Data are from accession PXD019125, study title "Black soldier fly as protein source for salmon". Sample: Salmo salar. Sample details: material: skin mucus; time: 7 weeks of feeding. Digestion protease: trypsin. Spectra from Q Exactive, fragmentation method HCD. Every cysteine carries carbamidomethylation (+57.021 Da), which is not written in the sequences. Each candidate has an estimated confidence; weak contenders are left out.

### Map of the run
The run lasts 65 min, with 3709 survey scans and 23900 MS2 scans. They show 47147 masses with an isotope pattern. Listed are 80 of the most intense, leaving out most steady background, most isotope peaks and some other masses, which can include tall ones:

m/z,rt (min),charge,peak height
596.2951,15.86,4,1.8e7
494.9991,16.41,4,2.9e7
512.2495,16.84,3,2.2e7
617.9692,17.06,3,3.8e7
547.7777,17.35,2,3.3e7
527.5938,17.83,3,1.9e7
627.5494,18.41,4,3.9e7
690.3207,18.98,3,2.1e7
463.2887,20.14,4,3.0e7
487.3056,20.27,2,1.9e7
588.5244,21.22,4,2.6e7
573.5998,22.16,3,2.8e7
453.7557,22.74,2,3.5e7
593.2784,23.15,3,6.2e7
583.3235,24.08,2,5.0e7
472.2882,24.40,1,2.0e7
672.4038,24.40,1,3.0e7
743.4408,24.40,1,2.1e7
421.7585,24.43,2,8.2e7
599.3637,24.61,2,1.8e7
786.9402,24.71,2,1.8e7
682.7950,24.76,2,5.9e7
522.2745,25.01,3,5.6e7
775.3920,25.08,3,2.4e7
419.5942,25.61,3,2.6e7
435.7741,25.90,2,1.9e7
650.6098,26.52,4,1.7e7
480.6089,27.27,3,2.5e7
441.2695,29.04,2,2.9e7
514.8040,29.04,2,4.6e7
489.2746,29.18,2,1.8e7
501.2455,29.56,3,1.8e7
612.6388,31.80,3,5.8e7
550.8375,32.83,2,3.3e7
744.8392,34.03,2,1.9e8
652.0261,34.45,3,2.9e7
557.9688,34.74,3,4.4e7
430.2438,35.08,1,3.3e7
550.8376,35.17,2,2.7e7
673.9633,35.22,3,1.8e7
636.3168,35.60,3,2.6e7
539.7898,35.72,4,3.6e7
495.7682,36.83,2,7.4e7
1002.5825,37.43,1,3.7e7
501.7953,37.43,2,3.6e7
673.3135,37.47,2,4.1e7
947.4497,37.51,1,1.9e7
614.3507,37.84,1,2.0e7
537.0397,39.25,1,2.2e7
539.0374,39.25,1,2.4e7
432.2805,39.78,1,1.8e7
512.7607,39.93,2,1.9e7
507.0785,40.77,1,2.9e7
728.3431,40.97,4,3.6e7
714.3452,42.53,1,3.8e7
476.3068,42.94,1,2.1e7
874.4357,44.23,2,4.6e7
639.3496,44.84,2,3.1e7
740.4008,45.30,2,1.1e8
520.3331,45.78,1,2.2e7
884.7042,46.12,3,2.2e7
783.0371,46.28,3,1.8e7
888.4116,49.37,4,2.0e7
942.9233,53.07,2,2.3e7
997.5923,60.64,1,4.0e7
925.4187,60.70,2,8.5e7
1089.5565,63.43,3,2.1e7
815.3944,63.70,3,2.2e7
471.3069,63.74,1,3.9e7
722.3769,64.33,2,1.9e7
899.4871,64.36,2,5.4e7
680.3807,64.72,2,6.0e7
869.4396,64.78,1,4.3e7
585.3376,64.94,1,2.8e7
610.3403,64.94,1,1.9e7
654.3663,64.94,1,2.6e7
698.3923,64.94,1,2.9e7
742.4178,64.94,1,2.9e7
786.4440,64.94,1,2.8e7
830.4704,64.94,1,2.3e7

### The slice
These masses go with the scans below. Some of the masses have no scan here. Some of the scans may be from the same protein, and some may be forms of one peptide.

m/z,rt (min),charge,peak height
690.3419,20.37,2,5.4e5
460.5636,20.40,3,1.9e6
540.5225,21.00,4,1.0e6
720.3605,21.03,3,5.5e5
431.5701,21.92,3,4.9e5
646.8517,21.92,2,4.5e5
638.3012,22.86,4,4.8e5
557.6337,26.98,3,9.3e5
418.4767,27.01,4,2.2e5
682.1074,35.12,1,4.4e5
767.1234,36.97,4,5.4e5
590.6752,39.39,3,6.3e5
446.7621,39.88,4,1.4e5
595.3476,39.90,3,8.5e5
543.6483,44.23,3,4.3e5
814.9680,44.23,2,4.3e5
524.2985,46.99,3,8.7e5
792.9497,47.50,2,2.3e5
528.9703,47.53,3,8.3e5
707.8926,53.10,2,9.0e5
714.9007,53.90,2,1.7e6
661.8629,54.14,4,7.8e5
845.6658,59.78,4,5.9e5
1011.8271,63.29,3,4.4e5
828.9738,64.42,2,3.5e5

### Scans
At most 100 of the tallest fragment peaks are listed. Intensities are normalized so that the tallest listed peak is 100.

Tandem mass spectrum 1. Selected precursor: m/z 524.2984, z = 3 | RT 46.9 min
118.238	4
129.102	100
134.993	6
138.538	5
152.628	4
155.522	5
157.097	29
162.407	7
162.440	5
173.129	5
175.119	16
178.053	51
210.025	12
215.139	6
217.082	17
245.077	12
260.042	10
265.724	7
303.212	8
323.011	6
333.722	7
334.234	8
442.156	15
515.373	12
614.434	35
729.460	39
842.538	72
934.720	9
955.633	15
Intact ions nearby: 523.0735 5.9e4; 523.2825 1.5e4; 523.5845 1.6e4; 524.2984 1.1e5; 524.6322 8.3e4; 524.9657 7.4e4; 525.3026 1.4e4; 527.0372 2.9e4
Interpretation: GVDENTIIDVLVKR
How sure: almost certain
Annotation: 129.102 -> a2; 157.097 -> b2; 175.119 -> y1; 215.139 -> internal TI; 217.082 -> internal DE-28; 245.077 -> internal DE; 303.212 -> y2; 515.373 -> y4; 614.434 -> y5; 729.460 -> y6; 842.538 -> y7; 955.633 -> y8

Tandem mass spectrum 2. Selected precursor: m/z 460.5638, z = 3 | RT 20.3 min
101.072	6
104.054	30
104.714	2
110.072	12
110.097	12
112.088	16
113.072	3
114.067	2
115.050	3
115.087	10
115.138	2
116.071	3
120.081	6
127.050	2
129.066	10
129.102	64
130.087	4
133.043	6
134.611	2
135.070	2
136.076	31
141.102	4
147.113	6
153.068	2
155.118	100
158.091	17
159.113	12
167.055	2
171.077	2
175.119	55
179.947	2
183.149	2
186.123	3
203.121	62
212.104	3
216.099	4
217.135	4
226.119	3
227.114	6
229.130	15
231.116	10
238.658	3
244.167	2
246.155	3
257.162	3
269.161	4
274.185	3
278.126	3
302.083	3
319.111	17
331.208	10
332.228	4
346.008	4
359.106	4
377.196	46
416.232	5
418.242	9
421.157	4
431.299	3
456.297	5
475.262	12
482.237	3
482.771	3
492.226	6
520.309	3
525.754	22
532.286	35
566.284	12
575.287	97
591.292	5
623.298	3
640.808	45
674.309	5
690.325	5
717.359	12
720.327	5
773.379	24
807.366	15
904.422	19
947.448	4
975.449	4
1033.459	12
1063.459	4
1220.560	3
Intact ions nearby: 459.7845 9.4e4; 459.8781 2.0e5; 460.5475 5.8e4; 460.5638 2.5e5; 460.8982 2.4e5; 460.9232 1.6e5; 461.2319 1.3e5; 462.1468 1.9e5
Interpretation: VMVSRSEVDMAR
How sure: almost certain
Annotation: 104.054 -> M immonium; 112.088 -> R-17 immonium; 158.091 -> y1-17; 175.119 -> y1; 203.121 -> a2; 229.130 -> y2-17; 231.116 -> b2; 246.155 -> y2; 377.196 -> y3; 482.237 -> y8^2+; 492.226 -> y4; 525.754 -> y9^2+; 566.284 -> y10-18^2+; 575.287 -> y10^2+; 591.292 -> y5; 640.808 -> y11^2+; 807.366 -> y7

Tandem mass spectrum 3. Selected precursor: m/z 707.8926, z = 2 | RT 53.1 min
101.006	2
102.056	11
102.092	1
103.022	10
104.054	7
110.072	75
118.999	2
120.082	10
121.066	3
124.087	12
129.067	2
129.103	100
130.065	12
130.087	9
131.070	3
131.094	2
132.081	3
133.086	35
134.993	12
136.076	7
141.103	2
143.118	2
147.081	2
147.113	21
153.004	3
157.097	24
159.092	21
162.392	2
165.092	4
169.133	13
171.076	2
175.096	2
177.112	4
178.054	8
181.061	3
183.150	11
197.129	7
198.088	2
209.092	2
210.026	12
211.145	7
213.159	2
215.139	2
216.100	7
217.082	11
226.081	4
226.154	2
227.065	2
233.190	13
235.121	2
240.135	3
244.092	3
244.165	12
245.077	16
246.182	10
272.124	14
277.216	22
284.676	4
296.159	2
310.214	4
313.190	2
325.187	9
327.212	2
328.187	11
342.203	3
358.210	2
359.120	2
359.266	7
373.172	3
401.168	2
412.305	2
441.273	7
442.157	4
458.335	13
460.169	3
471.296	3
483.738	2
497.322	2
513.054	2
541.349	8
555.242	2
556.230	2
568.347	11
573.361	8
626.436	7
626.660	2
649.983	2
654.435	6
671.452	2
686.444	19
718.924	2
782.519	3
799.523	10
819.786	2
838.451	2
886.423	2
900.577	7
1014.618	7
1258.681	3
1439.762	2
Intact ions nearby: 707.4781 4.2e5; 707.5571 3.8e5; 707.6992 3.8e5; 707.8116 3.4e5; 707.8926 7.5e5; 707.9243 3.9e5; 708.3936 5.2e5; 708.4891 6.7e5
Relative to scan 1, this peptide measures about 156.10 Da lighter. Recurring here: scan 1's b2. Moved by the same mass: scan 1's y2 to 147.113 (y1 here), y4 to 359.266 (y3 here), y5 to 458.335 (y4 here), y6 to 573.361 (y5 here), y7 to 686.444 (y6 here).
Interpretation: GVDENTIIDVLVK
How sure: almost certain
Annotation: 102.056 -> E immonium; 129.103 -> a2; 130.087 -> y1-17; 147.113 -> y1; 157.097 -> b2; 246.182 -> y2; 272.124 -> b3; 328.187 -> internal IDV; 342.203 -> internal IID; 359.120 -> internal DEN; 359.266 -> y3; 373.172 -> a4; 401.168 -> b4; 441.273 -> internal IIDV; 458.335 -> y4; 460.169 -> internal DENT; 573.361 -> y5; 686.444 -> y6; 799.523 -> y7; 900.577 -> y8; 1014.618 -> y9; 1258.681 -> y11

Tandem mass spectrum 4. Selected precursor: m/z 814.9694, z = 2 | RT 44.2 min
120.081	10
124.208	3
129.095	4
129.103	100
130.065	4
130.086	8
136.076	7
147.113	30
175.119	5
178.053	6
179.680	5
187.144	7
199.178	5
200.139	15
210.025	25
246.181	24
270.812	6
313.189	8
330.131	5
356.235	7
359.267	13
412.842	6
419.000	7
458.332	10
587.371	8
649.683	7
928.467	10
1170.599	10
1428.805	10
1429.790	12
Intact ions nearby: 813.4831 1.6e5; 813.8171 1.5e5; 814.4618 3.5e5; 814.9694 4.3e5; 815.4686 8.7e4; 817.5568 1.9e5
Interpretation: AKGVDENTIIEVLVK as its M+1 isotope
How sure: almost certain
Annotation: 129.103 -> y1-18; 130.086 -> y1-17; 147.113 -> y1; 200.139 -> b2; 246.181 -> y2; 356.235 -> b4; 359.267 -> y3; 458.332 -> y4; 587.371 -> y5; 928.467 -> b9; 1170.599 -> b11; 1428.805 -> y13

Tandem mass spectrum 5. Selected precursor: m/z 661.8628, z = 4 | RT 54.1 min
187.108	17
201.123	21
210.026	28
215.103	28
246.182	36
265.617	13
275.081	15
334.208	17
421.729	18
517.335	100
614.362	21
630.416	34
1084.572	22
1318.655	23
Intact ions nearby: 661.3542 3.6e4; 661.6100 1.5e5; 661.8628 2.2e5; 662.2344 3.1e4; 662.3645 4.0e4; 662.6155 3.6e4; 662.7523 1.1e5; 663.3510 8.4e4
Interpretation: VDVTKAIDLELKGDIENCLTAVVK as its M+1 isotope
How sure: highly likely
Annotation: 187.108 -> a2; 201.123 -> internal VT; 215.103 -> b2; 246.182 -> y2; 275.081 -> internal NC; 421.729 -> b8^2+; 517.335 -> y5; 614.362 -> b6; 630.416 -> y6; 1084.572 -> b10; 1318.655 -> y12

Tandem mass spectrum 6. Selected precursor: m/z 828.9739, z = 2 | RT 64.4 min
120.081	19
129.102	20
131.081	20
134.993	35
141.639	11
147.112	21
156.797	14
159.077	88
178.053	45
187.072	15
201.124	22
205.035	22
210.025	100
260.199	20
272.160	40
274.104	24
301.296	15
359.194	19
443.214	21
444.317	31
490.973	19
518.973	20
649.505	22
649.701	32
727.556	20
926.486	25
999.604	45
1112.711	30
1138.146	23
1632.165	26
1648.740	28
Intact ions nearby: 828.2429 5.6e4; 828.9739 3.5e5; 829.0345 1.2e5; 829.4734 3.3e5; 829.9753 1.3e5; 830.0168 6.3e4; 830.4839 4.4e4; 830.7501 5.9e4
Interpretation: SALSGELEDVVLALLK
How sure: almost certain
Annotation: 129.102 -> y1-18; 131.081 -> a2; 147.112 -> y1; 159.077 -> b2; 260.199 -> y2; 272.160 -> b3; 274.104 -> internal SGE; 359.194 -> b4; 443.214 -> internal EDVV; 444.317 -> y4; 999.604 -> y9; 1112.711 -> y10

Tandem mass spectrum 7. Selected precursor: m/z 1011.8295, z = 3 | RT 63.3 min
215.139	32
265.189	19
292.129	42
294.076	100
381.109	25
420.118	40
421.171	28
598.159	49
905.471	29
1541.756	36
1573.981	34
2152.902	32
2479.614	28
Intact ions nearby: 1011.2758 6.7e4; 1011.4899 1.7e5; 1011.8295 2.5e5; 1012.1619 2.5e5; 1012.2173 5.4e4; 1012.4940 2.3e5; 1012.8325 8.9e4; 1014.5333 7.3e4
Interpretation: TLYQEILNKTNGDYEKILLALCGSDC as its M+2 isotope
How sure: about even
Other possibilities: TLYQEILNKTN(deam)GDYEKILLALCGSDC as its M+1 isotope (less likely)
Annotation, assuming the first: 215.139 -> b2; 292.129 -> internal YQ; 294.076 -> y2; 381.109 -> y3; 420.118 -> y4-18; 421.171 -> internal YQE; 598.159 -> y5

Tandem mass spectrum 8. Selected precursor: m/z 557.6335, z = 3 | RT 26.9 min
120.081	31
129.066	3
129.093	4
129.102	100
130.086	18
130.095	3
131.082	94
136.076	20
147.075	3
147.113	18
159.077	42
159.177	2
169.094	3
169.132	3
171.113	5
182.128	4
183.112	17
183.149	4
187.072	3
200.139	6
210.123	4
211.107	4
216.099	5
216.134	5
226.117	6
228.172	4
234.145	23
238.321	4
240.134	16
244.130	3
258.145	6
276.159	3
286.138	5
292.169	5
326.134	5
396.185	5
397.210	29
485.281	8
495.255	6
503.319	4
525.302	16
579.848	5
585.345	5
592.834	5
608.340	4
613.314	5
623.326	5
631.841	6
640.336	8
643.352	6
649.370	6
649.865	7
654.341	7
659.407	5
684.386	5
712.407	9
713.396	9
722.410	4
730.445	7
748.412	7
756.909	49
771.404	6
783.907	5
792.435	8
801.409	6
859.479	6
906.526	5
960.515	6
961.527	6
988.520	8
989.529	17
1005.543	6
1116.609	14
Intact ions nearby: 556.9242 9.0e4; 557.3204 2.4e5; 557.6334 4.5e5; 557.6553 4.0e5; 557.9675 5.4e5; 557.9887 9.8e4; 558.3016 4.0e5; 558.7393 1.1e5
Interpretation: SASQLRQVFEKYSK
How sure: almost certain
Annotation: 120.081 -> F immonium; 129.102 -> y1-18; 130.086 -> y1-17; 131.082 -> a2; 136.076 -> Y immonium; 147.113 -> y1; 159.077 -> b2; 216.099 -> internal SQ; 216.134 -> y2-18; 234.145 -> y2; 240.134 -> internal EK-18; 258.145 -> internal EK; 397.210 -> y3; 485.281 -> internal SQLR; 525.302 -> y4; 592.834 -> y9^2+; 643.352 -> b6; 649.370 -> y10^2+; 654.341 -> y5; 713.396 -> y11^2+; 748.412 -> y12-17^2+; 756.909 -> y12^2+; 771.404 -> b7; 783.907 -> y13-17^2+; 792.435 -> y13^2+; 801.409 -> y6

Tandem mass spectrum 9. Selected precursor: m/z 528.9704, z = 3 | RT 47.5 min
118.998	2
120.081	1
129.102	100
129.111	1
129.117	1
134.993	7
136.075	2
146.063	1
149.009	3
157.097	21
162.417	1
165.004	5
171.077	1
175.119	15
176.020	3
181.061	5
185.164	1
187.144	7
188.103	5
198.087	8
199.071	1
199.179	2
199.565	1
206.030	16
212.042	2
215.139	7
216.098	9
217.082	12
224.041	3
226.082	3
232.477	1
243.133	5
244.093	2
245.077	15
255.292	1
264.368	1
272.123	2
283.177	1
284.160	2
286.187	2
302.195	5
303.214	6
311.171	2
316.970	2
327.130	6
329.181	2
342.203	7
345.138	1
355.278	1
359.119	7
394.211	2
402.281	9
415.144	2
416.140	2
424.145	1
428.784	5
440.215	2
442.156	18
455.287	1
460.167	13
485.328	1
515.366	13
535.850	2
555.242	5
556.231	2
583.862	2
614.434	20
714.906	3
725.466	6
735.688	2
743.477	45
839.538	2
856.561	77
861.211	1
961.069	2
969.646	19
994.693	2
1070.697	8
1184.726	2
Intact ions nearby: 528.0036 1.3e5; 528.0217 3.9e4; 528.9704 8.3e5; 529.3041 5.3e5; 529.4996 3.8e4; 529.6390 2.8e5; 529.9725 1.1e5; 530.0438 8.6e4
Interpretation: GVDENTIIEVLVKR
How sure: almost certain
Annotation: 129.102 -> a2; 157.097 -> b2; 175.119 -> y1; 187.144 -> internal TI-28; 188.103 -> internal NT-28; 198.087 -> internal NT-18; 215.139 -> internal TI; 216.098 -> internal NT; 217.082 -> internal DE-28; 226.082 -> internal EN-18; 243.133 -> internal IE; 244.093 -> internal EN; 245.077 -> internal DE; 272.123 -> b3; 286.187 -> y2-17; 303.214 -> y2; 311.171 -> internal NTI-18; 327.130 -> internal ENT-18; 329.181 -> internal NTI; 342.203 -> internal IEV; 345.138 -> internal ENT; 359.119 -> internal DEN; 402.281 -> y3; 428.784 -> y7^2+; 455.287 -> internal IIEV; 460.167 -> internal DENT; 485.328 -> y8^2+; 515.366 -> y4; 535.850 -> y9^2+; 583.862 -> y10-18^2+; 614.434 -> y5; 714.906 -> y12^2+; 725.466 -> y6-18; 743.477 -> y6; 839.538 -> y7-17; 856.561 -> y7; 969.646 -> y8; 1070.697 -> y9; 1184.726 -> y10

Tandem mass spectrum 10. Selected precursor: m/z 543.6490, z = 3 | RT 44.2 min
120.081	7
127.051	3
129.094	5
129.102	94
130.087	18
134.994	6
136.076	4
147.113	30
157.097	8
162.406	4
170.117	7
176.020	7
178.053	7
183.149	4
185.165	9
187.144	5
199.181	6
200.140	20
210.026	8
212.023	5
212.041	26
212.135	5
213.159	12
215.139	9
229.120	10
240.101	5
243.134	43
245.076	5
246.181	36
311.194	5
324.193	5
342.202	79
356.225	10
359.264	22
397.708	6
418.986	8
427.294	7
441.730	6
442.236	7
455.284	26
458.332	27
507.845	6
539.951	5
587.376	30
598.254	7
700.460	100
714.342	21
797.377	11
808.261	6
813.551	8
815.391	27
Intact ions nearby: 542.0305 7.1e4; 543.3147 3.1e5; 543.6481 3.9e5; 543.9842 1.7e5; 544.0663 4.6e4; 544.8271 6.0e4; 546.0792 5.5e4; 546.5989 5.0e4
Interpretation: AKGVDENTIIEVLVK as its M+1 isotope
How sure: almost certain
Annotation: 120.081 -> b3-18^2+; 129.102 -> y1-18; 130.087 -> y1-17; 147.113 -> y1; 157.097 -> internal GV; 185.165 -> internal VL-28; 187.144 -> internal TI-28; 200.140 -> b2; 213.159 -> internal VL; 215.139 -> internal TI; 229.120 -> internal EV; 243.134 -> internal IE; 245.076 -> internal DE; 246.181 -> y2; 324.193 -> internal IEV-18; 342.202 -> internal IEV; 359.264 -> y3; 455.284 -> internal IIEV; 458.332 -> y4; 587.376 -> y5; 700.460 -> y6; 714.342 -> b7; 797.377 -> b8-18; 813.551 -> y7; 815.391 -> b8

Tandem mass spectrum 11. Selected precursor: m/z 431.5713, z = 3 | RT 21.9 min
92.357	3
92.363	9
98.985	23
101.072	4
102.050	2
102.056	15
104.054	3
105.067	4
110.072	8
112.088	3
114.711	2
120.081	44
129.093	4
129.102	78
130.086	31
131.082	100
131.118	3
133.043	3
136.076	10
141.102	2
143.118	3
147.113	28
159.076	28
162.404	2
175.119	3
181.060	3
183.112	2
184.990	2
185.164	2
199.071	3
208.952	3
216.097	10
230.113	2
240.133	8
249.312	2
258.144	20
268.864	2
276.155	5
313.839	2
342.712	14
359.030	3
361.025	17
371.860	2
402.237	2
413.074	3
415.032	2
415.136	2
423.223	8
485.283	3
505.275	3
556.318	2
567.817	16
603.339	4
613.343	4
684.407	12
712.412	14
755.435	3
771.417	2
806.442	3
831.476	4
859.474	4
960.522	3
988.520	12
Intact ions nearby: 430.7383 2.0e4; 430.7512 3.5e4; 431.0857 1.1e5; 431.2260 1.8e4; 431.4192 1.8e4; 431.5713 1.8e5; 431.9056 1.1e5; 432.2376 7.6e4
Relative to scan 8, the neutral mass is about 378.19 Da lighter. Shared peaks include that scan's b2, b7 and y1. Moved by the same mass, divided by the ion's charge: scan 8's y5 to 276.155 (y2 here), y6 to 423.223 (y3 here), y12^2+ to 567.817 (y9^2+ here), y13^2+ to 603.339 (y10^2+ here).
Interpretation: SASQLRQVFEK
How sure: highly likely
Annotation: 101.072 -> Q immonium; 102.056 -> E immonium; 112.088 -> R-17 immonium; 120.081 -> F immonium; 129.102 -> y1-18; 130.086 -> y1-17; 131.082 -> a2; 147.113 -> y1; 159.076 -> b2; 216.097 -> internal SQ; 258.144 -> y2-18; 276.155 -> y2; 423.223 -> y3; 485.283 -> internal SQLR; 567.817 -> y9^2+; 603.339 -> y10^2+; 771.417 -> b7; 806.442 -> y6

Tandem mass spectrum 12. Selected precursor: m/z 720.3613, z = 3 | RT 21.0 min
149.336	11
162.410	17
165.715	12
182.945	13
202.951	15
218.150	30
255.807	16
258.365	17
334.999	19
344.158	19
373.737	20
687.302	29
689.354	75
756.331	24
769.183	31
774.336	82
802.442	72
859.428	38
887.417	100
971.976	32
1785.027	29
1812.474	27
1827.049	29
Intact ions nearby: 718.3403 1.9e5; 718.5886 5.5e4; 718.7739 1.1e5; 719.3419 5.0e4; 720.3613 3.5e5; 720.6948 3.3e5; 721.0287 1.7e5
Interpretation: ATRNEDSIVNQELAERDAK
How sure: highly likely
Annotation: 218.150 -> y2; 344.158 -> b6^2+; 687.302 -> b6; 689.354 -> y6; 756.331 -> b7-18; 774.336 -> b7; 802.442 -> y7; 859.428 -> a8; 887.417 -> b8

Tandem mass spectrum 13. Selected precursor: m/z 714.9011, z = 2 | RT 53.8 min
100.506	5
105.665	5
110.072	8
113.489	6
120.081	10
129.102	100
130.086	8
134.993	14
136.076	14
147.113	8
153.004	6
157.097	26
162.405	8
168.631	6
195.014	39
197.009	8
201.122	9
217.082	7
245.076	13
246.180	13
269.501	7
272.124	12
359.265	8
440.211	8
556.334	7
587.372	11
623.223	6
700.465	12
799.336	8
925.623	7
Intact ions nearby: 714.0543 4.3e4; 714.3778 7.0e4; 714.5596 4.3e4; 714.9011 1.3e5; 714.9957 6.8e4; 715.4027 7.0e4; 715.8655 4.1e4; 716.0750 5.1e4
Against scan 9, the neutral mass is about 156.10 Da lighter. Shared peaks include scan 9's b2 and b3. Shifted by that mass: scan 9's y2 to 147.113 (y1 here), y3 to 246.180 (y2 here), y4 to 359.265 (y3 here), y6 to 587.372 (y5 here), y7 to 700.465 (y6 here).
Interpretation: GVDENTIIEVLVK
How sure: almost certain
Annotation: 129.102 -> a2; 130.086 -> y1-17; 147.113 -> y1; 157.097 -> b2; 217.082 -> internal DE-28; 245.076 -> internal DE; 246.180 -> y2; 272.124 -> b3; 359.265 -> y3; 587.372 -> y5; 700.465 -> y6

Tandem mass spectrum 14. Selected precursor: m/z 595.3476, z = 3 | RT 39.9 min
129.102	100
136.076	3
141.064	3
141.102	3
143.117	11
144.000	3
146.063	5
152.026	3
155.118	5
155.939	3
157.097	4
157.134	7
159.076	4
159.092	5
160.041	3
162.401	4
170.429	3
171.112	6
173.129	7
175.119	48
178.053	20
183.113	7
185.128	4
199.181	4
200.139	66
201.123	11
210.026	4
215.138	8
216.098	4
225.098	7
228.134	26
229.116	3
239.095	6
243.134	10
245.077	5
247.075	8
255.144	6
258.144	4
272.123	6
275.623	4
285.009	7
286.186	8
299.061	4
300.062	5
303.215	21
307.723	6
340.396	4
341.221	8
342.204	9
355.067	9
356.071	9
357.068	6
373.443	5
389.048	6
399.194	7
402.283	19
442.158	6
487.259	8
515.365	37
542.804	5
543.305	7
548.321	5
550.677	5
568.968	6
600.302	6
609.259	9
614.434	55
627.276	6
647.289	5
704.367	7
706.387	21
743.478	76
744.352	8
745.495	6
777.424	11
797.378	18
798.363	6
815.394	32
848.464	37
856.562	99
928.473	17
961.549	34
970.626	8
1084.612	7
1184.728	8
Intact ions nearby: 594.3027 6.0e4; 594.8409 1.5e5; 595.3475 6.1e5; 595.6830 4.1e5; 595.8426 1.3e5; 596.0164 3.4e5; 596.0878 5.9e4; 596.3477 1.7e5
Compared with scan 9, this peptide measures about 199.13 Da heavier. Recurring here: that scan's y1, y2, y3, y4, y5, y6, y7 and y10.
Interpretation: AKGVDENTIIEVLVKR
How sure: almost certain
Annotation: 129.102 -> internal GV-28; 157.097 -> internal GV; 175.119 -> y1; 183.113 -> b2-17; 200.139 -> b2; 201.123 -> internal EV-28; 215.138 -> internal TI; 216.098 -> internal NT; 229.116 -> internal EV; 243.134 -> internal IE; 245.077 -> internal DE; 272.123 -> internal GVD; 286.186 -> y2-17; 303.215 -> y2; 307.723 -> y5^2+; 342.204 -> internal IEV; 399.194 -> b8-18^2+; 402.283 -> y3; 515.365 -> y4; 600.302 -> b6; 614.434 -> y5; 706.387 -> y12-17^2+; 743.478 -> y6; 797.378 -> b8-18; 798.363 -> b8-17; 815.394 -> b8; 856.562 -> y7; 928.473 -> b9; 1184.728 -> y10

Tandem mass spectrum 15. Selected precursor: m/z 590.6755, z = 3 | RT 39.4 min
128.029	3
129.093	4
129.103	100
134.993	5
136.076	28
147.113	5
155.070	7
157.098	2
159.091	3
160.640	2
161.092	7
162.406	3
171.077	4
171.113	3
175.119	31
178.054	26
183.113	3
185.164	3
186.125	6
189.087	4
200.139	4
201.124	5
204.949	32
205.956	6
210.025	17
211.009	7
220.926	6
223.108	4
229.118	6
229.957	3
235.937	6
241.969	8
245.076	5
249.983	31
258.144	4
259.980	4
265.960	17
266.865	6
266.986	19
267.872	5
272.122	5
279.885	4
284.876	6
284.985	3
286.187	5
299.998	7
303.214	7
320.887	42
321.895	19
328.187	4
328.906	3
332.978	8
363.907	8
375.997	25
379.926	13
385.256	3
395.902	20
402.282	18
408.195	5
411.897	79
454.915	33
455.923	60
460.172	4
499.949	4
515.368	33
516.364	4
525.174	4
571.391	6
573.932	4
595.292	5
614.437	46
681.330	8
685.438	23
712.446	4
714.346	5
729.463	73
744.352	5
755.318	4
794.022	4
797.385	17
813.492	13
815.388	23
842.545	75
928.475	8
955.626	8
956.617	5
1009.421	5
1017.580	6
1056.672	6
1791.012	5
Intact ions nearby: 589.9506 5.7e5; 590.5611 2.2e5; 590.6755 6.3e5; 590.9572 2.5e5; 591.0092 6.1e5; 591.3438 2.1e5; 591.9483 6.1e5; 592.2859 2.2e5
Against scan 1, this peptide measures about 199.13 Da heavier. Shared peaks include that scan's y1, y2, y4, y5, y6, y7 and y8.
Interpretation: AKGVDENTIIDVLVKR
How sure: almost certain
Annotation: 175.119 -> y1; 183.113 -> b2-17; 200.139 -> b2; 272.122 -> internal GVD; 286.187 -> y2-17; 303.214 -> y2; 328.187 -> internal IDV; 385.256 -> y3-17; 402.282 -> y3; 408.195 -> b8^2+; 515.368 -> y4; 614.437 -> y5; 714.346 -> b7; 729.463 -> y6; 797.385 -> b8-18; 815.388 -> b8; 842.545 -> y7; 928.475 -> b9; 955.626 -> y8; 1056.672 -> y9

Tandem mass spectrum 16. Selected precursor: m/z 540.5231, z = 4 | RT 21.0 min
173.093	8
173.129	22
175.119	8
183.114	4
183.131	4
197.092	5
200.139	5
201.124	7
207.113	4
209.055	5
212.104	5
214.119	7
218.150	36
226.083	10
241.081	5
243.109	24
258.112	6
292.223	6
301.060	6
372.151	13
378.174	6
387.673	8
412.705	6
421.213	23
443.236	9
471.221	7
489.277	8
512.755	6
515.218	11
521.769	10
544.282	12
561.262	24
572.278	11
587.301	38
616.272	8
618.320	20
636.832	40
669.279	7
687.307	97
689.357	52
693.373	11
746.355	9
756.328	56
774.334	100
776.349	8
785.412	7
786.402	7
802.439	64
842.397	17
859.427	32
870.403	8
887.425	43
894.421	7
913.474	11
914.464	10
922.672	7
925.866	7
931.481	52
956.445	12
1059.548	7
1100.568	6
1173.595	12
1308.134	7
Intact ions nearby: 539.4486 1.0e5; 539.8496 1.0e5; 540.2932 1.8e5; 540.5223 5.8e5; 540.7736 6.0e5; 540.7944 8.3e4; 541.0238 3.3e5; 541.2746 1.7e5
Same neutral mass as scan 12, at another charge and at about the same time. Recurring here: scan 12's b6, b7, b8, y2, y6 and y7.
Interpretation: ATRNEDSIVNQELAERDAK
How sure: almost certain
Annotation: 173.093 -> b2; 200.139 -> y2-18; 201.124 -> y2-17; 214.119 -> internal VN; 218.150 -> y2; 243.109 -> internal NQ; 372.151 -> internal NQE; 387.673 -> b7^2+; 443.236 -> b4; 471.221 -> internal VNQE; 489.277 -> y4; 515.218 -> internal RNED; 521.769 -> y9-17^2+; 544.282 -> a5; 572.278 -> b5; 587.301 -> y10^2+; 618.320 -> y5; 636.832 -> y11^2+; 687.307 -> b6; 689.357 -> y6; 693.373 -> y12^2+; 756.328 -> b7-18; 774.334 -> b7; 785.412 -> y7-17; 802.439 -> y7; 859.427 -> a8; 870.403 -> b8-17; 887.425 -> b8; 913.474 -> y8-18; 914.464 -> y8-17; 931.481 -> y8; 1059.548 -> y9; 1173.595 -> y10

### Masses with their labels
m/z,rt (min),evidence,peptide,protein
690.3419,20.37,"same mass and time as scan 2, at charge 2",VMVSRSEVDMAR,a variant or close relative of ANXA1
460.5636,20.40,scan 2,VMVSRSEVDMAR,a variant or close relative of ANXA1
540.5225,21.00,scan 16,ATRNEDSIVNQELAERDAK,a variant or close relative of ANXA1
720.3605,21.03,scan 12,ATRNEDSIVNQELAERDAK,a variant or close relative of ANXA1
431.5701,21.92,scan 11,SASQLRQVFEK,a variant or close relative of ANXA1
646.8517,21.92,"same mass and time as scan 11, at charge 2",SASQLRQVFEK,a variant or close relative of ANXA1
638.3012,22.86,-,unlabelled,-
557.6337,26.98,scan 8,SASQLRQVFEKYSK,a variant or close relative of ANXA1
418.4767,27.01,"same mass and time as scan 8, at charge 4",SASQLRQVFEKYSK,a variant or close relative of ANXA1
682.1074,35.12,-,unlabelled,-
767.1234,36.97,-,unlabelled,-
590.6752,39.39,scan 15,AKGVDENTIIDVLVKR,a variant or close relative of ANXA1
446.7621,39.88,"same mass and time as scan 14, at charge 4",AKGVDENTIIEVLVKR,a variant or close relative of ANXA1
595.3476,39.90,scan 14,AKGVDENTIIEVLVKR,a variant or close relative of ANXA1
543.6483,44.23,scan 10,AKGVDENTIIEVLVK as its M+1 isotope,a variant or close relative of ANXA1
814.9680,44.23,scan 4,AKGVDENTIIEVLVK as its M+1 isotope,a variant or close relative of ANXA1
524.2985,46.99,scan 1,GVDENTIIDVLVKR,a variant or close relative of ANXA1
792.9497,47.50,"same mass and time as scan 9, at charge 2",GVDENTIIEVLVKR,a variant or close relative of ANXA1
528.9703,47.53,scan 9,GVDENTIIEVLVKR,a variant or close relative of ANXA1
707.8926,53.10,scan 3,GVDENTIIDVLVK,a variant or close relative of ANXA1
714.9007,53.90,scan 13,GVDENTIIEVLVK,a variant or close relative of ANXA1
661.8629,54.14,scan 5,VDVTKAIDLELKGDIENCLTAVVK as its M+1 isotope,a variant or close relative of ANXA1
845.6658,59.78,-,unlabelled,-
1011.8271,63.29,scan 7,TLYQEILNKTNGDYEKILLALCGSDC as its M+2 isotope (only a guess),"a variant or close relative of ANXA1, if the peptide is right"
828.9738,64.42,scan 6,SALSGELEDVVLALLK,a variant or close relative of ANXA1

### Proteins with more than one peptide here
- Scans 1, 2, 3, 4, 5, 6, 8, 9, 10, 11, 12, 13, 14, 15 and 16: 13 peptides of Annexin (ANXA1, B5XCU8) or of its close relatives. Scan 7 may belong here too.